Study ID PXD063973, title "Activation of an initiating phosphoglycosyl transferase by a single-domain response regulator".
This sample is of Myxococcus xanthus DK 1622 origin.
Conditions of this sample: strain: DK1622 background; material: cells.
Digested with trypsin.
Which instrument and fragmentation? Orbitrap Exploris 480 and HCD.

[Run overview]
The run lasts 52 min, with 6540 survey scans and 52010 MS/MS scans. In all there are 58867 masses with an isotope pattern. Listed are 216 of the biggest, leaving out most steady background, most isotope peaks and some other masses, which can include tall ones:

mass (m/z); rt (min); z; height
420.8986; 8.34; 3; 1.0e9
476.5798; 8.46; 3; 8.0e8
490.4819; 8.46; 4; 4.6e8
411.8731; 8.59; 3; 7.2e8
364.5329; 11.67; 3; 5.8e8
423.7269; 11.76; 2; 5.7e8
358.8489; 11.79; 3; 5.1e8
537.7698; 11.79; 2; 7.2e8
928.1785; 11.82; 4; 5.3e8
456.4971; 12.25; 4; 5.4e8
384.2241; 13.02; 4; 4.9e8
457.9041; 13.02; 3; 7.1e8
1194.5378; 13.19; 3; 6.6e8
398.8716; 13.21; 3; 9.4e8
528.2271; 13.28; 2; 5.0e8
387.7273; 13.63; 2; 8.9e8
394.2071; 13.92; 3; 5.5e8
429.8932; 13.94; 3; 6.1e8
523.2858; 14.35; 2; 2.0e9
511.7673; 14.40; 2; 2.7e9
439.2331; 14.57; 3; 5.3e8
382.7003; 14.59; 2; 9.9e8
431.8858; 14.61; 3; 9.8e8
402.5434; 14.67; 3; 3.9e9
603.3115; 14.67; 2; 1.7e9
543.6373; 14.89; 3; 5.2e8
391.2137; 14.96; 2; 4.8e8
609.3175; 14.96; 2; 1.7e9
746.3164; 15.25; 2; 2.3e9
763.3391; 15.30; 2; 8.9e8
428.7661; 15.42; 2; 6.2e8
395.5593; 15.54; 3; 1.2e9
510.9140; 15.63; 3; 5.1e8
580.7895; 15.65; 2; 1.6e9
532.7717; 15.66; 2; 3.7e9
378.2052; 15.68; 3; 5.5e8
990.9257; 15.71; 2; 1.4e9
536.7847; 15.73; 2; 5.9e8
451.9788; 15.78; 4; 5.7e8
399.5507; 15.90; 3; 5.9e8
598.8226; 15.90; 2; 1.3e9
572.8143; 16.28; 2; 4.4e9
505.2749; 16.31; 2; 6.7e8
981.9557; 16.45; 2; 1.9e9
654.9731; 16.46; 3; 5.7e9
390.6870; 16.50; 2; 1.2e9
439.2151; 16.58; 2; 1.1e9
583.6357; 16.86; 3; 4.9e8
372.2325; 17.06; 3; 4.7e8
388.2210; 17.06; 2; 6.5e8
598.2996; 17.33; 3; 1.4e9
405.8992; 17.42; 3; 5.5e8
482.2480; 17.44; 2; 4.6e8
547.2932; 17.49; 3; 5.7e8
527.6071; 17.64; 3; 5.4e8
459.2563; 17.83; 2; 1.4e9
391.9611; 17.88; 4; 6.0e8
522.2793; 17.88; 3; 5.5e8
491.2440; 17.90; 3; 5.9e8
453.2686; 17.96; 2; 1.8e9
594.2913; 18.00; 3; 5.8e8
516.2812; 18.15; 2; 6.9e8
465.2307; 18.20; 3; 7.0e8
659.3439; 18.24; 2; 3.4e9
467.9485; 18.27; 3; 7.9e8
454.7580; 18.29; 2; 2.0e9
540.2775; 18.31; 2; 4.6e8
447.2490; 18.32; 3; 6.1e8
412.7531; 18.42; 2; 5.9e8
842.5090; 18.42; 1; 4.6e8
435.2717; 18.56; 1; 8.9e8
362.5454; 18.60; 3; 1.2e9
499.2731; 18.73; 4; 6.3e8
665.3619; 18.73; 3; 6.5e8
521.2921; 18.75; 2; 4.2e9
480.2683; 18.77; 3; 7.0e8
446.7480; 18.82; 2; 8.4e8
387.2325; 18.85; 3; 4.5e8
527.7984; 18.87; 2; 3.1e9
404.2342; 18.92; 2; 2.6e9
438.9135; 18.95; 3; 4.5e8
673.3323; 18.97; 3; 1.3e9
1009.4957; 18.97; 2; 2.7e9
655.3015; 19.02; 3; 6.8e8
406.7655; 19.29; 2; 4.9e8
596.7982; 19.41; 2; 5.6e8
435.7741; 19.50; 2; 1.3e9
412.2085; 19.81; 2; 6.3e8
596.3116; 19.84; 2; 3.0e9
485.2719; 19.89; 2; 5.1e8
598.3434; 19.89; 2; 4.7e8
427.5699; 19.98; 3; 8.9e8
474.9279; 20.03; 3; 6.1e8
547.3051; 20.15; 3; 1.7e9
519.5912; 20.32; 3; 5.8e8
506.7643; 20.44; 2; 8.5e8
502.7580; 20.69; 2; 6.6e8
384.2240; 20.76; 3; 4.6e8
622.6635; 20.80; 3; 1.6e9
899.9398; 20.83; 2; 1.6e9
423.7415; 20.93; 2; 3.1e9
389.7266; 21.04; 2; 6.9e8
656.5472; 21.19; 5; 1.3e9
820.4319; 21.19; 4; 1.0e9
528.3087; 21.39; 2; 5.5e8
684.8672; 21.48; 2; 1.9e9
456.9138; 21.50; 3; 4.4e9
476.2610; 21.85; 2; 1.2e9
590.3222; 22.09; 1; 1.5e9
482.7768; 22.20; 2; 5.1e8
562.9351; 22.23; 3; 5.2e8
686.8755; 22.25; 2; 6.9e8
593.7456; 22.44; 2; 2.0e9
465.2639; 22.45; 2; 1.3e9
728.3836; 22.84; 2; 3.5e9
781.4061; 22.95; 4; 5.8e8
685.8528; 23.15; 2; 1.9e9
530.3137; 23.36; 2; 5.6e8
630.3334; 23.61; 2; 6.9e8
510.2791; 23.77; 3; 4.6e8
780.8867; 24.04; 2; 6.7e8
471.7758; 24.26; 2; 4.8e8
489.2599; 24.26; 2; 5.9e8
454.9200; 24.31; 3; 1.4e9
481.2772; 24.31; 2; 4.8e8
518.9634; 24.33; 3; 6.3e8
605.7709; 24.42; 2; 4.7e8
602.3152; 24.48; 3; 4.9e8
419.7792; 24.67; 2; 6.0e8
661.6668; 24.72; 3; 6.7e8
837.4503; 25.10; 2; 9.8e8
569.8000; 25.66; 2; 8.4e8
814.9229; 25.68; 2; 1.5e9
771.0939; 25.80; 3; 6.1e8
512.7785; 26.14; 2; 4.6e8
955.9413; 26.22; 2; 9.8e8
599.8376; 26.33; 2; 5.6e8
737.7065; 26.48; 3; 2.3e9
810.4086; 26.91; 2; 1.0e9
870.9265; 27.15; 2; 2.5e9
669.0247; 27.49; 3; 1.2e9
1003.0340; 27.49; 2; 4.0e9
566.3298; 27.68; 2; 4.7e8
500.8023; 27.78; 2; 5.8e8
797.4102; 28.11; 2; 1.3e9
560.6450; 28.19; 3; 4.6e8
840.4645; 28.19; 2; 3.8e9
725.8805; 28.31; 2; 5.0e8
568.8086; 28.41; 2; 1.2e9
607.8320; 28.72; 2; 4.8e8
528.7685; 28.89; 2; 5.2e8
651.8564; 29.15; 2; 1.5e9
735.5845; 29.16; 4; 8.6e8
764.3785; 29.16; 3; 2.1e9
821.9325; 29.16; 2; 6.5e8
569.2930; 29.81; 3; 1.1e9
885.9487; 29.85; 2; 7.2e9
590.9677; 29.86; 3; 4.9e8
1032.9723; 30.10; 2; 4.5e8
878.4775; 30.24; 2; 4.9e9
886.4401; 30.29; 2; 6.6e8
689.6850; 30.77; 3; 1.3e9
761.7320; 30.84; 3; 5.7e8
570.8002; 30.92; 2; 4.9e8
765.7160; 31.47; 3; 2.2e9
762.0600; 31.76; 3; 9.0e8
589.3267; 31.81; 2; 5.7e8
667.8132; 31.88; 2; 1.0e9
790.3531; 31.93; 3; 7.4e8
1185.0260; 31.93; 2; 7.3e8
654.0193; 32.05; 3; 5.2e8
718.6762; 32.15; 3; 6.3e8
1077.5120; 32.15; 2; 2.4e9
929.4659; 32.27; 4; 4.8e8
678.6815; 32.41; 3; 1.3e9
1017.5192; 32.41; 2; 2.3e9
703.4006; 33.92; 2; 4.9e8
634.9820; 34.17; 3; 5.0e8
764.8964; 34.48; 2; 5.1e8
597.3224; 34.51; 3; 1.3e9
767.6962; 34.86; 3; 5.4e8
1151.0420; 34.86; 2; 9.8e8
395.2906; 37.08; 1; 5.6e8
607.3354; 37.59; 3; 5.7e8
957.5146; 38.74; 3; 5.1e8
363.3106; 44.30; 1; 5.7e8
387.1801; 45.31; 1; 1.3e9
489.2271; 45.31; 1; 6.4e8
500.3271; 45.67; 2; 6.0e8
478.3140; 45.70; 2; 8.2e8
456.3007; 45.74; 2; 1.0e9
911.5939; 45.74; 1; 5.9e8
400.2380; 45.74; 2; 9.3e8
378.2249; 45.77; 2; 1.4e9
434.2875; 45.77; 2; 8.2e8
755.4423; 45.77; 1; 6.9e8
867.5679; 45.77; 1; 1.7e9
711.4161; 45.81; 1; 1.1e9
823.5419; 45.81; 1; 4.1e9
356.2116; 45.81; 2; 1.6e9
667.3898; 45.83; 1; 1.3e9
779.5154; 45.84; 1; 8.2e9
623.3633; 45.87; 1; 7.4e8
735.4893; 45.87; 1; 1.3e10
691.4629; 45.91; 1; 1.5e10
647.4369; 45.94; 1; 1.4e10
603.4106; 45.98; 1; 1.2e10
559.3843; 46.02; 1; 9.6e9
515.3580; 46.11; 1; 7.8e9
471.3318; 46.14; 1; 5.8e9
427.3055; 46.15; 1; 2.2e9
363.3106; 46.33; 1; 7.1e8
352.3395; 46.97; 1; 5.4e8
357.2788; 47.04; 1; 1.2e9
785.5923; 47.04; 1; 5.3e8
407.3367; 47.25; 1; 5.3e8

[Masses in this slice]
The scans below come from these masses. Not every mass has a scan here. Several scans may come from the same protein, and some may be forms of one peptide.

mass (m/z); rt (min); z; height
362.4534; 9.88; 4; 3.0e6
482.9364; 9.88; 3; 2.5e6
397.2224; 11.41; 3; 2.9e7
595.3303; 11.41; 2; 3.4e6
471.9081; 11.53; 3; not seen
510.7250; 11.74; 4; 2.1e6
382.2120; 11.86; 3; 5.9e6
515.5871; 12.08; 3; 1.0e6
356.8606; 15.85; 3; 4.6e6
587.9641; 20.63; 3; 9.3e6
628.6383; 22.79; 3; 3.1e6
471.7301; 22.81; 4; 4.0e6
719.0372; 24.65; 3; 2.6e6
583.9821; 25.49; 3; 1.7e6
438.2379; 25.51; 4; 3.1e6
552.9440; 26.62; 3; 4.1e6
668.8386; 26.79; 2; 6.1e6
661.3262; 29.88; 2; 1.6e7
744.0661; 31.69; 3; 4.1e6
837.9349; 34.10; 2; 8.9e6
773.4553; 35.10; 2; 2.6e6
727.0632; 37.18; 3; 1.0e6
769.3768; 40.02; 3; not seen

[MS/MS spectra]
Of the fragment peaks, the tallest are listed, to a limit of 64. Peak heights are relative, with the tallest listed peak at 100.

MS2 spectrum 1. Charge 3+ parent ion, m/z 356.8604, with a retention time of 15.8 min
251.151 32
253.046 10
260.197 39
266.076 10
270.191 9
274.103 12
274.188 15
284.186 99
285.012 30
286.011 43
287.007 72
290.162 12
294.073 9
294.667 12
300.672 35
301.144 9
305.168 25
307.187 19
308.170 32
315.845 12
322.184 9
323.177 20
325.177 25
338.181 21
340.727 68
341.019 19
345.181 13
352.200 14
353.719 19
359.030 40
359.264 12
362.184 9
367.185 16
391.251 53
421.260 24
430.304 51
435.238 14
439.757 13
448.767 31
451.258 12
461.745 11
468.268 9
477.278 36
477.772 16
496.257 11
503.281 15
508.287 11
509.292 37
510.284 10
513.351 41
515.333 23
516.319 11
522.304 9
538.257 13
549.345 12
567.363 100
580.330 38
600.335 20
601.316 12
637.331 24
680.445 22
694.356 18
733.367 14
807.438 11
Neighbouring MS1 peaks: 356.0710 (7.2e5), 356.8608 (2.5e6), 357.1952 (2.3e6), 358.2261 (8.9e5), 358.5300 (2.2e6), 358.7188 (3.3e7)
Possible sequences:
#1 DGDTIHAVIK, very strong, 99%
From: Polyketide synthase type I (MXAN_3621, Q1D6B5)
Peak annotations: 260.20 (y2) | 359.26 (y3) | 430.30 (y4) | 567.36 (y5) | 284.19 (y5^2) | 680.45 (y6) | 340.73 (y6^2) | 391.25 (y7^2) | 448.77 (y8^2) | 477.28 (y9^2) | 439.76 (y8-H2O^2) | 468.27 (y9-H2O^2) | 274.10 (int(GDT)) | 308.17 (int(HAV)) | 352.20 (int(TIH)) | 421.26 (int(IHAV))

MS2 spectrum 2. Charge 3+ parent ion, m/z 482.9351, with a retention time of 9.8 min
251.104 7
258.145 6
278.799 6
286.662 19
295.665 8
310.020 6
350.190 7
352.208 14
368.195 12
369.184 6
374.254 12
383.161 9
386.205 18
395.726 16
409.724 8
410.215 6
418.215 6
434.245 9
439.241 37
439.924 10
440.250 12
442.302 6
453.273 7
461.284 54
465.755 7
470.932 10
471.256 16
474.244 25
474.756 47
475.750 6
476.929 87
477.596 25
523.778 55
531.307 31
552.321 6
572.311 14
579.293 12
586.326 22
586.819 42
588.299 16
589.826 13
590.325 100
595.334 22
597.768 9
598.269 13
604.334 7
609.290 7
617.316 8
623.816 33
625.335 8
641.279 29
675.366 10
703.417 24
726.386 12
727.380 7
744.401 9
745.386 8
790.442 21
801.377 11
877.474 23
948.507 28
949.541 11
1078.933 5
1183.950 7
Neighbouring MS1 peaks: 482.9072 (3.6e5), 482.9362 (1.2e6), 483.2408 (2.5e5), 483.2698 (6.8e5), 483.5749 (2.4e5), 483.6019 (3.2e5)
Possible sequences:
#1 EKQIASSIESAKR, very strong, 99%
From: ATP synthase subunit b (atpF, Q1DF98)
Peak annotations: 374.25 (y3) | 461.28 (y4) | 590.33 (y5) | 295.67 (y5^2) | 703.42 (y6) | 352.21 (y6^2) | 790.44 (y7) | 395.73 (y7^2) | 877.47 (y8) | 439.24 (y8^2) | 948.51 (y9) | 474.76 (y9^2) | 531.31 (y10^2) | 595.33 (y11^2) | 439.92 (y12^3) | 258.15 (b2) | 386.21 (b3) | 744.40 (b7) | 572.31 (y5-H2O) | 286.66 (y5-H2O^2) | 465.76 (y9-H2O^2) | 586.33 (y11-H2O^2) | 586.82 (y11-NH3^2) | 368.20 (b3-H2O) | 369.18 (b3-NH3) | 552.32 (b5-H2O) | 726.39 (b7-H2O) | 476.93 (precursor-H2O^3)

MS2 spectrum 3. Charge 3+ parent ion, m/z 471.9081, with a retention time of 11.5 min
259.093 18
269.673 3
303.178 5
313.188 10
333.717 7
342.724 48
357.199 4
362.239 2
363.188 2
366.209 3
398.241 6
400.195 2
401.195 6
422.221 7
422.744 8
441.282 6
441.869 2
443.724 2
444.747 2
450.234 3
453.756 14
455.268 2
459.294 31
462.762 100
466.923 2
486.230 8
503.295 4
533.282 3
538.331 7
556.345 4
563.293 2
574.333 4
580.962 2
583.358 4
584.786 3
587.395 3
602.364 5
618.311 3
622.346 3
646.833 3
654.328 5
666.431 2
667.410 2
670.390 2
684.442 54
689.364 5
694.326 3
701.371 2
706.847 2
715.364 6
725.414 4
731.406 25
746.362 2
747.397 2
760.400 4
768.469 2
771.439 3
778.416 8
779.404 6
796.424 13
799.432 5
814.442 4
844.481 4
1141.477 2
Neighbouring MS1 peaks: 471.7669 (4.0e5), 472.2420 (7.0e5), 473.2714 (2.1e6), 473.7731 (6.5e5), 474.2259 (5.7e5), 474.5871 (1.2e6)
Possible sequences:
#1 REEAPAADASLQR, strong, 90%
From: Polyketide synthase type I (MXAN_3621, Q1D6B5)
Peak annotations: 303.18 (y2) | 503.30 (y4) | 574.33 (y5) | 689.36 (y6) | 760.40 (y7) | 486.23 (b4) | 654.33 (b6) | 363.19 (b7^2)

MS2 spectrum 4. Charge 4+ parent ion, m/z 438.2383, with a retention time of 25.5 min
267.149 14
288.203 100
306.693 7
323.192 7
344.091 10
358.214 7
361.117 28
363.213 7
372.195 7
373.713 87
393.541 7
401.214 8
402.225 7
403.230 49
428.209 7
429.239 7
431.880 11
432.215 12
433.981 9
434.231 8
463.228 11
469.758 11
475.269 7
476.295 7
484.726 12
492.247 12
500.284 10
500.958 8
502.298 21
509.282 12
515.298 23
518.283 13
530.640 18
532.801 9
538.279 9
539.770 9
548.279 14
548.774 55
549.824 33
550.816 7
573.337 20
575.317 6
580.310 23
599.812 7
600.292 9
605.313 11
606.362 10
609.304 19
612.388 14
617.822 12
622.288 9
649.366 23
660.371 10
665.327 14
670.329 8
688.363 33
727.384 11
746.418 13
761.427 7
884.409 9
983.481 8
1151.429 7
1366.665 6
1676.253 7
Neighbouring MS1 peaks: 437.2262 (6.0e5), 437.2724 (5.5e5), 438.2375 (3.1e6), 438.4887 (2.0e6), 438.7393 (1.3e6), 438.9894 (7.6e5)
Possible sequences:
#1 C[Carbamidomethyl]AELLKPHLDGLDLR, very strong, 99%
From: Polyketide synthase type I (MXAN_3621, Q1D6B5)
Peak annotations: 288.20 (y2) | 403.23 (y3) | 573.34 (y5) | 688.36 (y6) | 469.76 (y8^2) | 518.28 (y9^2) | 530.64 (y14^3) | 361.12 (b3) | 617.82 (b11^2) | 509.28 (y9-H2O^2) | 609.30 (b11-NH3^2) | 433.98 (precursor-NH3^4) | 363.21 (int(KPH)) | 463.23 (int(PHLD)) | 476.30 (int(LKPH)) | 434.23 (precursor-NH3^4 isotope)

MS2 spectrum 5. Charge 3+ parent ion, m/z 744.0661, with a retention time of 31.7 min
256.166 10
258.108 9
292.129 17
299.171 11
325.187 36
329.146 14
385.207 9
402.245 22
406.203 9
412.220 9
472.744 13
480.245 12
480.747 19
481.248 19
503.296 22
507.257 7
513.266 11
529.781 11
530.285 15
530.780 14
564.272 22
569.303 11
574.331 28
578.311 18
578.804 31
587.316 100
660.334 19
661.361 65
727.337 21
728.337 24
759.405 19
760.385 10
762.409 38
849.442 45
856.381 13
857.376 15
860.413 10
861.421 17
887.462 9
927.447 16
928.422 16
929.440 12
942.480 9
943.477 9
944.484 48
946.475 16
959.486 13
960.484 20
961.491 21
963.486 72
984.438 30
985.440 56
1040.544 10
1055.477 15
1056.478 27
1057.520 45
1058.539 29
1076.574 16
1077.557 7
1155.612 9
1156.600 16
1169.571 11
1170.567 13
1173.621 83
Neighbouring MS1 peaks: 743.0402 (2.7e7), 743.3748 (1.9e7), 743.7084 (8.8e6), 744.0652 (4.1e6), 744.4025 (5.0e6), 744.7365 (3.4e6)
Possible sequences:
#1 ALAEQFVQGLPLNSTSATGAVR, very strong, 99%
From: ATP synthase subunit b (atpF, Q1DF98)
Peak annotations: 402.25 (y4) | 503.30 (y5) | 574.33 (y6) | 661.36 (y7) | 762.41 (y8) | 849.44 (y9) | 963.49 (y10) | 1076.57 (y11) | 1173.62 (y12) | 587.32 (y12^2) | 256.17 (b3) | 385.21 (b4) | 513.27 (b5) | 660.33 (b6) | 759.41 (b7) | 887.46 (b8) | 944.48 (b9) | 529.78 (y11-H2O^2) | 1155.61 (y12-H2O) | 1156.60 (y12-NH3) | 578.31 (y12-H2O^2) | 578.80 (y12-NH3^2) | 927.45 (b9-NH3) | 1040.54 (b10-NH3) | 258.11 (int(EQ)) | 299.17 (int(QGL)) | 325.19 (int(PLN)) | 329.15 (int(AEQ)) | 412.22 (int(PLNS)) | 530.29 (y11-H2O^2 isotope)
Looks chimeric with: YQAEGTPLVVLAGAEYGTGSSR, 3+, precursor 742.70. Ions: 292.13 (b2) | 406.20 (y4) | 564.27 (y6) | 727.34 (y7) | 856.38 (y8) | 860.41 (b8) | 959.49 (b9) | 984.44 (y10) | 1055.48 (y11)

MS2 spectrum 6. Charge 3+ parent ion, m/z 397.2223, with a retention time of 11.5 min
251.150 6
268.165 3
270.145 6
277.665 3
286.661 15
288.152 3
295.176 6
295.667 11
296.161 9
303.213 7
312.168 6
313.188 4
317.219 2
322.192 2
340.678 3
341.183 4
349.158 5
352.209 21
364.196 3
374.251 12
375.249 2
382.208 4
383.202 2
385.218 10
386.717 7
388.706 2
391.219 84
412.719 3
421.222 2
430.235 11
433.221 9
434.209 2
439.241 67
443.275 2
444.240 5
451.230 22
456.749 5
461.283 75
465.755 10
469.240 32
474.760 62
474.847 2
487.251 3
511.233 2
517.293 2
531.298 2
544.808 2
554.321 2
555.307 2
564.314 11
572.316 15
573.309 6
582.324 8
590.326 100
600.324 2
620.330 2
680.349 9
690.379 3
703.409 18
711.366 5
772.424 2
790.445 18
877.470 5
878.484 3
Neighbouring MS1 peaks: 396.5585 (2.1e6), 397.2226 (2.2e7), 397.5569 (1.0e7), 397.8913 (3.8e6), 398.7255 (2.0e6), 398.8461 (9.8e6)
Compared with scan 2, the neutral mass is about 257.14 Da lighter. Recurring here: scan 2's y5^2, y6, y6^2, y7, y8, y8^2, y9^2 and y10^2. Shifted by that mass: scan 2's b7 to 487.25 (b5 here).
Possible sequences:
#1 QIASSIESAKR, very strong, 99%
From: ATP synthase subunit b (atpF, Q1DF98)
Peak annotations: 303.21 (y2) | 374.25 (y3) | 461.28 (y4) | 590.33 (y5) | 295.67 (y5^2) | 703.41 (y6) | 352.21 (y6^2) | 790.45 (y7) | 877.47 (y8) | 439.24 (y8^2) | 474.76 (y9^2) | 531.30 (y10^2) | 313.19 (b3) | 487.25 (b5) | 443.28 (y4-H2O) | 572.32 (y5-H2O) | 286.66 (y5-H2O^2) | 772.42 (y7-H2O) | 386.72 (y7-H2O^2) | 430.24 (y8-H2O^2) | 465.76 (y9-H2O^2) | 295.18 (b3-H2O) | 296.16 (b3-NH3) | 382.21 (b4-H2O) | 469.24 (b5-H2O) | 582.32 (b6-H2O) | 711.37 (b7-H2O) | 391.22 (precursor-H2O^3)

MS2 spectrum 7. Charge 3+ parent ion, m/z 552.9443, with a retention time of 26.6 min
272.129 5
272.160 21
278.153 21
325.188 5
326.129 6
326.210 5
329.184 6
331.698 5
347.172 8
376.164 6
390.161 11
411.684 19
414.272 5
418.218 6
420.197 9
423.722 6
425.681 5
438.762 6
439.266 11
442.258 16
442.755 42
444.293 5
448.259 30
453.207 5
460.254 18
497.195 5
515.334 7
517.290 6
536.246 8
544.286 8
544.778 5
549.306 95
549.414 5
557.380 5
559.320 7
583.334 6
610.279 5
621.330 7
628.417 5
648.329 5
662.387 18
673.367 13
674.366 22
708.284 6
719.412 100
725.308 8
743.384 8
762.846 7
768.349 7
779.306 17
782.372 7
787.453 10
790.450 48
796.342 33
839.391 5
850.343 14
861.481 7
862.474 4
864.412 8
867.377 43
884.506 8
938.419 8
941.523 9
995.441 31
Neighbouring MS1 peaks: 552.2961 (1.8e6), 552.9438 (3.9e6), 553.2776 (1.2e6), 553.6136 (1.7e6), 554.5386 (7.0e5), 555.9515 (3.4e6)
Possible sequences:
#1 GNMGHLDAAAGITGLMK, very strong, 99%
From: Polyketide synthase type I (MXAN_3621, Q1D6B5)
Peak annotations: 278.15 (y2) | 448.26 (y4) | 549.31 (y5) | 662.39 (y6) | 331.70 (y6^2) | 719.41 (y7) | 790.45 (y8) | 861.48 (y9) | 743.38 (y15^2) | 497.20 (b5) | 610.28 (b6) | 725.31 (b7) | 796.34 (b8) | 867.38 (b9) | 938.42 (b10) | 995.44 (b11) | 708.28 (b7-NH3) | 779.31 (b8-NH3) | 390.16 (b8-NH3^2) | 850.34 (b9-NH3) | 425.68 (b9-NH3^2) | 768.35 (a8) | 272.16 (int(GIT)) | 326.13 (int(MGH)) | 329.18 (int(GITG))

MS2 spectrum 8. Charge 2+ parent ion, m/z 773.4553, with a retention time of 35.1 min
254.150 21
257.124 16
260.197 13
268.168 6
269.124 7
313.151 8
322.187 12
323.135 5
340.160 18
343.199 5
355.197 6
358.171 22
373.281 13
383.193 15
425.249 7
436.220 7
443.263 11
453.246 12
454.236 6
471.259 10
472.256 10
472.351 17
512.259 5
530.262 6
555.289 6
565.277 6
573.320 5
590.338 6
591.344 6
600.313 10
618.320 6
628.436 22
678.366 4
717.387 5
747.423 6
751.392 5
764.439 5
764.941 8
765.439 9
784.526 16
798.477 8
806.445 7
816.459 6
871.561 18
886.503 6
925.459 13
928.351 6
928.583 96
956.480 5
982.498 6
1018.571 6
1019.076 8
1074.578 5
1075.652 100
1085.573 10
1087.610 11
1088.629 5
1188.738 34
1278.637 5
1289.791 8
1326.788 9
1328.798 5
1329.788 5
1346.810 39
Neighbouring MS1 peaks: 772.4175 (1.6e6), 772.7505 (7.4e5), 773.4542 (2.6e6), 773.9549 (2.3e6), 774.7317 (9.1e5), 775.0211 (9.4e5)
Possible sequences:
#1 AQGTLFGSGVGVVLLK, very strong, 99%
From: Polyketide synthase type I (MXAN_3621, Q1D6B5)
Peak annotations: 260.20 (y2) | 373.28 (y3) | 472.35 (y4) | 628.44 (y6) | 784.53 (y8) | 871.56 (y9) | 928.58 (y10) | 1075.65 (y11) | 1188.74 (y12) | 1289.79 (y13) | 1346.81 (y14) | 257.12 (b3) | 358.17 (b4) | 471.26 (b5) | 618.32 (b6) | 1074.58 (b12) | 1328.80 (y14-H2O) | 1329.79 (y14-NH3) | 340.16 (b4-H2O) | 453.25 (b5-H2O) | 454.24 (b5-NH3) | 600.31 (b6-H2O) | 443.26 (a5) | 764.44 (precursor-H2O^2) | 764.94 (precursor-NH3^2) | 765.44 (precursor-NH3^2 isotope)

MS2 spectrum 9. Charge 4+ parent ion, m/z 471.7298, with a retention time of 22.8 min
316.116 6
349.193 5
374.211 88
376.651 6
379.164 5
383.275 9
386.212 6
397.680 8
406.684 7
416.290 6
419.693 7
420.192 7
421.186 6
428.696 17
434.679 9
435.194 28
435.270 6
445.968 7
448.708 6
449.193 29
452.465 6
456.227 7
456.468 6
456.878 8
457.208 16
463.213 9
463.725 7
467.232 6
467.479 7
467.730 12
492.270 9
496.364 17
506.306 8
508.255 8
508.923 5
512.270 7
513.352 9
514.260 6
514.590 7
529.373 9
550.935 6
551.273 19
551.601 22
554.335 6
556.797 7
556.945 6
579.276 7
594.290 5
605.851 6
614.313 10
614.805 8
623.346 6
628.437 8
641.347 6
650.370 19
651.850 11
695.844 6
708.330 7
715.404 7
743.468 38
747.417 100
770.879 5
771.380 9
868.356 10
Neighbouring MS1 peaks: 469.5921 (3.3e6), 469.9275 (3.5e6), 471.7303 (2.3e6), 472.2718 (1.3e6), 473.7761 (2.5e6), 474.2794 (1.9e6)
Possible sequences:
#1 NTQEMEKFREELMAK, strong, 90%
From: ATP synthase subunit b (atpF, Q1DF98)
Peak annotations: 349.19 (y3) | 512.27 (y8^2) | 770.88 (y12^2) | 514.26 (y12^3) | 556.95 (y13^3) | 467.23 (precursor-H2O^4) | 467.48 (precursor-NH3^4) | 467.73 (precursor-NH3^4 isotope) | 514.59 (y12^3 isotope) | 771.38 (y12^2 isotope)

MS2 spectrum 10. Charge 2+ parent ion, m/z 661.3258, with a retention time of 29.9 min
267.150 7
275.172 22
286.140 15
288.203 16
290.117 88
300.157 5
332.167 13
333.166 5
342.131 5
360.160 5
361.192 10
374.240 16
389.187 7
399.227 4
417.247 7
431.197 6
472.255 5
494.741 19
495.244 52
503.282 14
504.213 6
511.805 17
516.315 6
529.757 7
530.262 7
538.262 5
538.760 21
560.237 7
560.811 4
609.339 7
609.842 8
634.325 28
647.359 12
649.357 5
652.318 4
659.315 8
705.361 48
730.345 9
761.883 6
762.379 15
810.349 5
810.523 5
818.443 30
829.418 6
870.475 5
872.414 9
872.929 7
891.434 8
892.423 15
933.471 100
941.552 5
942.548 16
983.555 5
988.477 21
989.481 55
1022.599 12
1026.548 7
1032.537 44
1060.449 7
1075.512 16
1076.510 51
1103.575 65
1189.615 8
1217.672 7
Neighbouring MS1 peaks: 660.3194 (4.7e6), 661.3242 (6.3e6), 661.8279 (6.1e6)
Possible sequences:
#1 SMAVDLAMEVAGK, very strong, 99%
From: ATP synthase subunit b (atpF, Q1DF98)
Peak annotations: 275.17 (y3) | 374.24 (y4) | 503.28 (y5) | 634.33 (y6) | 705.36 (y7) | 818.44 (y8) | 933.47 (y9) | 1032.54 (y10) | 1103.58 (y11) | 290.12 (b3) | 389.19 (b4) | 504.21 (b5) | 361.19 (a4) | 652.32 (precursor-H2O^2) | 286.14 (int(AVD)) | 300.16 (int(DLA)) | 360.16 (int(MEV)) | 399.23 (int(AVDL)) | 431.20 (int(DLAM))
Looks chimeric with: MLSPEDMVELR, 2+, precursor 660.32. Ions: 288.20 (y2) | 417.25 (y3) | 516.32 (y4) | 647.36 (y5) | 762.38 (y6) | 988.48 (y8) | 1075.51 (y9)

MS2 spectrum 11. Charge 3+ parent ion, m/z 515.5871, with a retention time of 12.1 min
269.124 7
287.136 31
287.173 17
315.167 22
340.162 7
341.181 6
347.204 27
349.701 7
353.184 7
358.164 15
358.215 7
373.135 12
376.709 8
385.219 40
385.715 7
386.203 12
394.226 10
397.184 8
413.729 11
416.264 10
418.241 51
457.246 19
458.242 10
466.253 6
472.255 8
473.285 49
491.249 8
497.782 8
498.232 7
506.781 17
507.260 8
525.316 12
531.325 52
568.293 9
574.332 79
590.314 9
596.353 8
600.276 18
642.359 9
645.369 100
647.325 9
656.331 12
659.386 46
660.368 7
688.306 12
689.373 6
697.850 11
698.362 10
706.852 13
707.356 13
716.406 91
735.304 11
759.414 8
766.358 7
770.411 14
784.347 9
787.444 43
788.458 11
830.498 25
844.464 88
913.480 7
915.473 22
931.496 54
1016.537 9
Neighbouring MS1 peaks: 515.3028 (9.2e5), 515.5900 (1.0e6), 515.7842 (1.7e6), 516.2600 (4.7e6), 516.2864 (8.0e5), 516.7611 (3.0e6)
Possible sequences: unidentified
Part of the spectrum fits: VSGAAATGGALR, 2+, precursor 515.78. Ions: 315.17 (b4) | 386.20 (b5) | 416.26 (y4) | 473.29 (y5) | 574.33 (y6) | 645.37 (y7) | 716.41 (y8) | 787.44 (y9) | 844.46 (y10) | 931.50 (y11)

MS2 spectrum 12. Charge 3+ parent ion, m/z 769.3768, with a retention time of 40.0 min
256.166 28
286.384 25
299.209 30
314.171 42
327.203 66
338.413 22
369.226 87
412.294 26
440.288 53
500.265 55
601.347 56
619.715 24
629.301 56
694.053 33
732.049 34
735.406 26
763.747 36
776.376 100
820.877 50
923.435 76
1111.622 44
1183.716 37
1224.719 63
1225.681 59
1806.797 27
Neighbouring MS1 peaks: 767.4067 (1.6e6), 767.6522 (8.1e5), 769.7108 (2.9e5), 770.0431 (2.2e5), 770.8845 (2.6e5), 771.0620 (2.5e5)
Possible sequences:
#1 AAAILPEPESFDAAFFEMPPR, strong, 90%
From: Polyketide synthase type I (MXAN_3621, Q1D6B5)
Peak annotations: 369.23 (y3) | 500.27 (y4) | 629.30 (y5) | 776.38 (y6) | 923.44 (y7) | 820.88 (y14^2) | 327.20 (b4) | 440.29 (b5) | 299.21 (a4) | 412.29 (a5) | 256.17 (int(AAI))

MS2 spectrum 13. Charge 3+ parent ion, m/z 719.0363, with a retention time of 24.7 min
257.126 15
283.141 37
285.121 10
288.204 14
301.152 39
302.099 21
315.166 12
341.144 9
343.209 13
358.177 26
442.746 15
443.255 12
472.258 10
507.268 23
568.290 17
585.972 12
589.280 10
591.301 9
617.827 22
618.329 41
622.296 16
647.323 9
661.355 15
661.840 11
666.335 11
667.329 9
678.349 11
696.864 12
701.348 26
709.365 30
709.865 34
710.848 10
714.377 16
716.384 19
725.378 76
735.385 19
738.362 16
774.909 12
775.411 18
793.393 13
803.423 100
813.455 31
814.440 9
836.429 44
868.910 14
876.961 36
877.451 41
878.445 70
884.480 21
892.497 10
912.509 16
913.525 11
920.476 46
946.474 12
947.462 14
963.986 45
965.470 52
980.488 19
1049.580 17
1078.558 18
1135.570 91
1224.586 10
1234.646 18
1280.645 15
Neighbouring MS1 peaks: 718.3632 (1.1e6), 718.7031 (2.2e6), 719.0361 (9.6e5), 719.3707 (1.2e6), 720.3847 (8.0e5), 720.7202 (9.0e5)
Possible sequences:
#1 AGVSSFGVGGTNAHVVLEEAPR as its M+1 isotope, very strong, 99%
From: Polyketide synthase type I (MXAN_3621, Q1D6B5)
Peak annotations: 343.21 (y3) | 472.26 (y4) | 301.15 (y5^2) | 714.38 (y6) | 813.46 (y7) | 912.51 (y8) | 1049.58 (y9) | 1234.65 (y11) | 617.83 (y11^2) | 696.86 (y13^2) | 725.38 (y14^2) | 774.91 (y15^2) | 803.42 (y16^2) | 876.96 (y17^2) | 920.48 (y18^2) | 963.99 (y19^2) | 315.17 (b4) | 716.38 (y14-H2O^2) | 1224.59 (b14-H2O) | 618.33 (y11^2 isotope) | 775.41 (y15^2 isotope)

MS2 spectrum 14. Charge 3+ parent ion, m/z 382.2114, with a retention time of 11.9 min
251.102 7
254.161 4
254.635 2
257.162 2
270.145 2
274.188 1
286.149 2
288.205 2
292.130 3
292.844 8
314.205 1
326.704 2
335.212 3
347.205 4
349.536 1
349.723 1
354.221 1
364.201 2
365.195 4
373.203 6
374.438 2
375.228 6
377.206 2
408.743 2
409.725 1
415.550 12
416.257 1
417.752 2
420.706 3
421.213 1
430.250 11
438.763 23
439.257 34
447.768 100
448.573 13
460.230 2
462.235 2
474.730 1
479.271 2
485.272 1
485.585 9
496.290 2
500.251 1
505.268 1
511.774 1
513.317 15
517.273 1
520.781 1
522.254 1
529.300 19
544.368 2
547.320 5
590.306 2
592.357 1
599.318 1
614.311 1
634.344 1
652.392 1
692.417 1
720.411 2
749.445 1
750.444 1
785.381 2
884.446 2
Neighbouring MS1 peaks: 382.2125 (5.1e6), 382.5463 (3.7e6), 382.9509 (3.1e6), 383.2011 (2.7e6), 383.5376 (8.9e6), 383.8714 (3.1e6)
Possible sequences:
#1 SYQPRPQLR, very strong, 99%
From: Polyketide synthase type I (MXAN_3621, Q1D6B5)
Peak annotations: 288.21 (y2) | 416.26 (y3) | 513.32 (y4) | 257.16 (y4^2) | 335.21 (y5^2) | 447.77 (y7^2) | 529.30 (y8^2) | 251.10 (b2) | 496.29 (y4-NH3) | 652.39 (y5-NH3) | 326.70 (y5-NH3^2) | 749.45 (y6-NH3) | 375.23 (y6-NH3^2) | 439.26 (y7-NH3^2) | 520.78 (y8-NH3^2) | 614.31 (b5-H2O) | 420.71 (b7-NH3^2) | 254.16 (int(PR)) | 292.13 (int(YQ)) | 479.27 (int(QPRP)) | 592.36 (int(PRPQL))

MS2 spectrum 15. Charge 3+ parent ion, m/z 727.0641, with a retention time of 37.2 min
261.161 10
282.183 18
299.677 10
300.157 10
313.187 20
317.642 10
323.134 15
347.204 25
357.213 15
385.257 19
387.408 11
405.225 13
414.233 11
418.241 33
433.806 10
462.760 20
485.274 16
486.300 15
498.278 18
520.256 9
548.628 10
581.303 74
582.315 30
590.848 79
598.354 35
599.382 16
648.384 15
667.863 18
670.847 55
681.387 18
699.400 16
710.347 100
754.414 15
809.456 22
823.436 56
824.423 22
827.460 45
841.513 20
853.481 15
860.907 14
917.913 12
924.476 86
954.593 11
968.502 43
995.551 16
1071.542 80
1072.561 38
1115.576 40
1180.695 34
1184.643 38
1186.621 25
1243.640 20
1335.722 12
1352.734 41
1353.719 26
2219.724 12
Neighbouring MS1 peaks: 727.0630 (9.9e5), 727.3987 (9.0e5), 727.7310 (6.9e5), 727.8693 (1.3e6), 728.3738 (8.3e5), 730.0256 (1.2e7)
Possible sequences:
#1 LAQTALTQPALFTLEYATAR, very strong, 99%
From: Polyketide synthase type I (MXAN_3621, Q1D6B5)
Peak annotations: 347.20 (y3) | 418.24 (y4) | 581.30 (y5) | 710.35 (y6) | 823.44 (y7) | 924.48 (y8) | 1071.54 (y9) | 1184.64 (y10) | 1352.73 (y12) | 313.19 (b3) | 414.23 (b4) | 485.27 (b5) | 598.35 (b6) | 699.40 (b7) | 827.46 (b8) | 995.55 (b10) | 667.86 (y12-H2O^2) | 681.39 (b7-H2O) | 809.46 (b8-H2O) | 261.16 (int(LF)) | 282.18 (int(PAL))
Looks chimeric with: NPGAFDVEFFLAK, 2+, precursor 727.87. Ions: 754.41 (y6) | 853.48 (y7) | 968.50 (y8) | 1115.58 (y9) | 1186.62 (y10) | 1243.64 (y11)

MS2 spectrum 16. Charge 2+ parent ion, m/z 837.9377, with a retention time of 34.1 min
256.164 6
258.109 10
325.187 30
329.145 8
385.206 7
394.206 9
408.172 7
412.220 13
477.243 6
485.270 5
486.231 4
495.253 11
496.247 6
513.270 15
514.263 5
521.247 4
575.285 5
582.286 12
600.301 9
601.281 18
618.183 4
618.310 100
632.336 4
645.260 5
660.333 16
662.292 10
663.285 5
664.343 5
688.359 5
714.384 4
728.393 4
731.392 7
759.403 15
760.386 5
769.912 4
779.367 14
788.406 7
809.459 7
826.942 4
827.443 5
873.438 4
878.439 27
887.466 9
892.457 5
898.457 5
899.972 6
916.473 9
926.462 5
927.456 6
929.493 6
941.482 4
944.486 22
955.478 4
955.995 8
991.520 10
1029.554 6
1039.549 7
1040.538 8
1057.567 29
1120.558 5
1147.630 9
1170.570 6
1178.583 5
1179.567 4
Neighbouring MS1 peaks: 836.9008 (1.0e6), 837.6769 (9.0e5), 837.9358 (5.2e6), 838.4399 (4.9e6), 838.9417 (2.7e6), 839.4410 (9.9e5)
Relative to scan 5, this peptide measures about 555.32 Da lighter. Shared peaks include that scan's b3, b4, b5, b6, b7, b8 and b9. Shifted by that mass: scan 5's y10 to 408.17 (y4 here), y11 to 521.25 (y5 here), y12 to 618.31 (y6 here).
Possible sequences:
#1 ALAEQFVQGLPLNSTS, very strong, 99%
From: ATP synthase subunit b (atpF, Q1DF98)
Peak annotations: 408.17 (y4) | 521.25 (y5) | 618.31 (y6) | 731.39 (y7) | 788.41 (y8) | 916.47 (y9) | 256.16 (b3) | 385.21 (b4) | 513.27 (b5) | 660.33 (b6) | 759.40 (b7) | 887.47 (b8) | 944.49 (b9) | 1057.57 (b10) | 600.30 (y6-H2O) | 601.28 (y6-NH3) | 898.46 (y9-H2O) | 495.25 (b5-H2O) | 496.25 (b5-NH3) | 926.46 (b9-H2O) | 927.46 (b9-NH3) | 1039.55 (b10-H2O) | 1040.54 (b10-NH3) | 485.27 (a5) | 632.34 (a6) | 258.11 (int(EQ)) | 325.19 (int(PLN)) | 329.15 (int(AEQ)) | 412.22 (int(PLNS))

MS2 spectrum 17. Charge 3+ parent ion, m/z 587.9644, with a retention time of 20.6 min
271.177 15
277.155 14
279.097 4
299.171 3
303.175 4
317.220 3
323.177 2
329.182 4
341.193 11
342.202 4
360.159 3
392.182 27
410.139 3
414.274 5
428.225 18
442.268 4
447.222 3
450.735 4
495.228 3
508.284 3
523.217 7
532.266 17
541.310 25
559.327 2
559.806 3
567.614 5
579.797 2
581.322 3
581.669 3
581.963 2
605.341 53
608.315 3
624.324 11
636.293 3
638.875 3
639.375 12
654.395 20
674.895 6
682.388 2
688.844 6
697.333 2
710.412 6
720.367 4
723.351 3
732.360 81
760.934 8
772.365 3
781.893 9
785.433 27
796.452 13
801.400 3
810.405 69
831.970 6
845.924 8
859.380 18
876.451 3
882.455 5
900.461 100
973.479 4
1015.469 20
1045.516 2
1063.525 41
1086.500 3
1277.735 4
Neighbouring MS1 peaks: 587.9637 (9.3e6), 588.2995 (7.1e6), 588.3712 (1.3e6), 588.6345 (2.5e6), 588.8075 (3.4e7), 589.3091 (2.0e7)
Possible sequences:
#1 AAGVSEERLEDPSFVR, very strong, 99%
From: Polyketide synthase type I (MXAN_3621, Q1D6B5)
Peak annotations: 508.28 (y4) | 605.34 (y5) | 303.18 (y5^2) | 720.37 (y6) | 559.81 (y9^2) | 624.32 (y10^2) | 688.84 (y11^2) | 732.36 (y12^2) | 781.89 (y13^2) | 810.41 (y14^2) | 845.92 (y15^2) | 299.17 (b4) | 723.35 (y12-H2O^2) | 801.40 (y14-H2O^2) | 392.18 (b8-NH3^2) | 271.18 (a4) | 581.96 (precursor-H2O^3)
Looks chimeric with: IYDMILSHGK, 2+, precursor 588.81. Ions: 277.16 (b2) | 341.19 (y3) | 428.23 (y4) | 541.31 (y5) | 654.40 (y6) | 785.43 (y7) | 900.46 (y8) | 973.48 (b8) | 1063.53 (y9)

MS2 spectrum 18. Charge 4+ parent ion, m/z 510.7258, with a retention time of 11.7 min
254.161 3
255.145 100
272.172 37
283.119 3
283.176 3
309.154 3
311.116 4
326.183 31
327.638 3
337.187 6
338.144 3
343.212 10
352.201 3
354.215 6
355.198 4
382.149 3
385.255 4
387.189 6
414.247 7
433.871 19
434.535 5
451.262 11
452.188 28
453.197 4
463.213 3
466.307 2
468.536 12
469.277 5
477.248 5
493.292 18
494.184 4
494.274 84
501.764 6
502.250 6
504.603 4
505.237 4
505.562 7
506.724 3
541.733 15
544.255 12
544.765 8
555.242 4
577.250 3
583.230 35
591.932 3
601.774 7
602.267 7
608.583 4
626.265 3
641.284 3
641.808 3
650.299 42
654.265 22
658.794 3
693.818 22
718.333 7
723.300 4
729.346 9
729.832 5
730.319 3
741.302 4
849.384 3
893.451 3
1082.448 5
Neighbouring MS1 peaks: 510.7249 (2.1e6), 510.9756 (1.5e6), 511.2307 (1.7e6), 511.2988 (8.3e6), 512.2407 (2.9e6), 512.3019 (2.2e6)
Possible sequences:
#1 HAEGGMASPDGHC[Carbamidomethyl]RPFDAK, strong, 90%
From: Polyketide synthase type I (MXAN_3621, Q1D6B5)
Peak annotations: 544.26 (y9^2) | 601.77 (y10^2) | 650.30 (y11^2) | 433.87 (y11^3) | 693.82 (y12^2) | 729.35 (y13^2) | 338.14 (b3) | 452.19 (b5) | 583.23 (b6) | 654.27 (b7) | 327.64 (b7^2) | 741.30 (b8) | 463.21 (y4-NH3) | 641.28 (y11-H2O^2) | 723.30 (b8-H2O)

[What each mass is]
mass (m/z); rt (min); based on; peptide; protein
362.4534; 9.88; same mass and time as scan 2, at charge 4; EKQIASSIESAKR; atpF
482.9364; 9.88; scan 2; EKQIASSIESAKR; atpF
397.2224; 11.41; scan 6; QIASSIESAKR; atpF
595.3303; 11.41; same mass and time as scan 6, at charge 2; QIASSIESAKR; atpF
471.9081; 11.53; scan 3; REEAPAADASLQR; Polyketide synthase type I (Q1D6B5)
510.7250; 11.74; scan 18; HAEGGMASPDGHC[Carbamidomethyl]RPFDAK; Polyketide synthase type I (Q1D6B5)
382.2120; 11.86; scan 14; SYQPRPQLR; Polyketide synthase type I (Q1D6B5)
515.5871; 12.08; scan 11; unknown; -
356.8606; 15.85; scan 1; DGDTIHAVIK; Polyketide synthase type I (Q1D6B5)
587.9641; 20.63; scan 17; AAGVSEERLEDPSFVR; Polyketide synthase type I (Q1D6B5)
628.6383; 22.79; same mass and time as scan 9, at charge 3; NTQEMEKFREELMAK; atpF
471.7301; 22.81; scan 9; NTQEMEKFREELMAK; atpF
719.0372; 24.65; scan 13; AGVSSFGVGGTNAHVVLEEAPR as its M+1 isotope; Polyketide synthase type I (Q1D6B5)
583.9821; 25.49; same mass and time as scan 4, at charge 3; C[Carbamidomethyl]AELLKPHLDGLDLR; Polyketide synthase type I (Q1D6B5)
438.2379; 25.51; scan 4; C[Carbamidomethyl]AELLKPHLDGLDLR; Polyketide synthase type I (Q1D6B5)
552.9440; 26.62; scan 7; GNMGHLDAAAGITGLMK; Polyketide synthase type I (Q1D6B5)
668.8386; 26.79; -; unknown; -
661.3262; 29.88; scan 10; SMAVDLAMEVAGK; atpF
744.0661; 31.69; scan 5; ALAEQFVQGLPLNSTSATGAVR; atpF
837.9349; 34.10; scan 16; ALAEQFVQGLPLNSTS; atpF
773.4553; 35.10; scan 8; AQGTLFGSGVGVVLLK; Polyketide synthase type I (Q1D6B5)
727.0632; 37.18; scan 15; LAQTALTQPALFTLEYATAR; Polyketide synthase type I (Q1D6B5)
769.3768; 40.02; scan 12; AAAILPEPESFDAAFFEMPPR; Polyketide synthase type I (Q1D6B5)

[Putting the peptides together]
- Scans 1, 3, 4, 7, 8, 12, 13, 14, 15, 17 and 18: 11 peptides of Polyketide synthase type I (MXAN_3621, Q1D6B5). These scans cover residues 85-121, 255-289, 297-306, 388-404, 452-473, 600-614, 631-650, 969-977 and 1064-1076 of its 1096 residues.
- Scans 2, 5, 6, 9, 10 and 16: 6 peptides of ATP synthase subunit b (atpF, Q1DF98). These scans cover residues 50-62, 92-106, 135-147 and 160-181 of its 184 residues.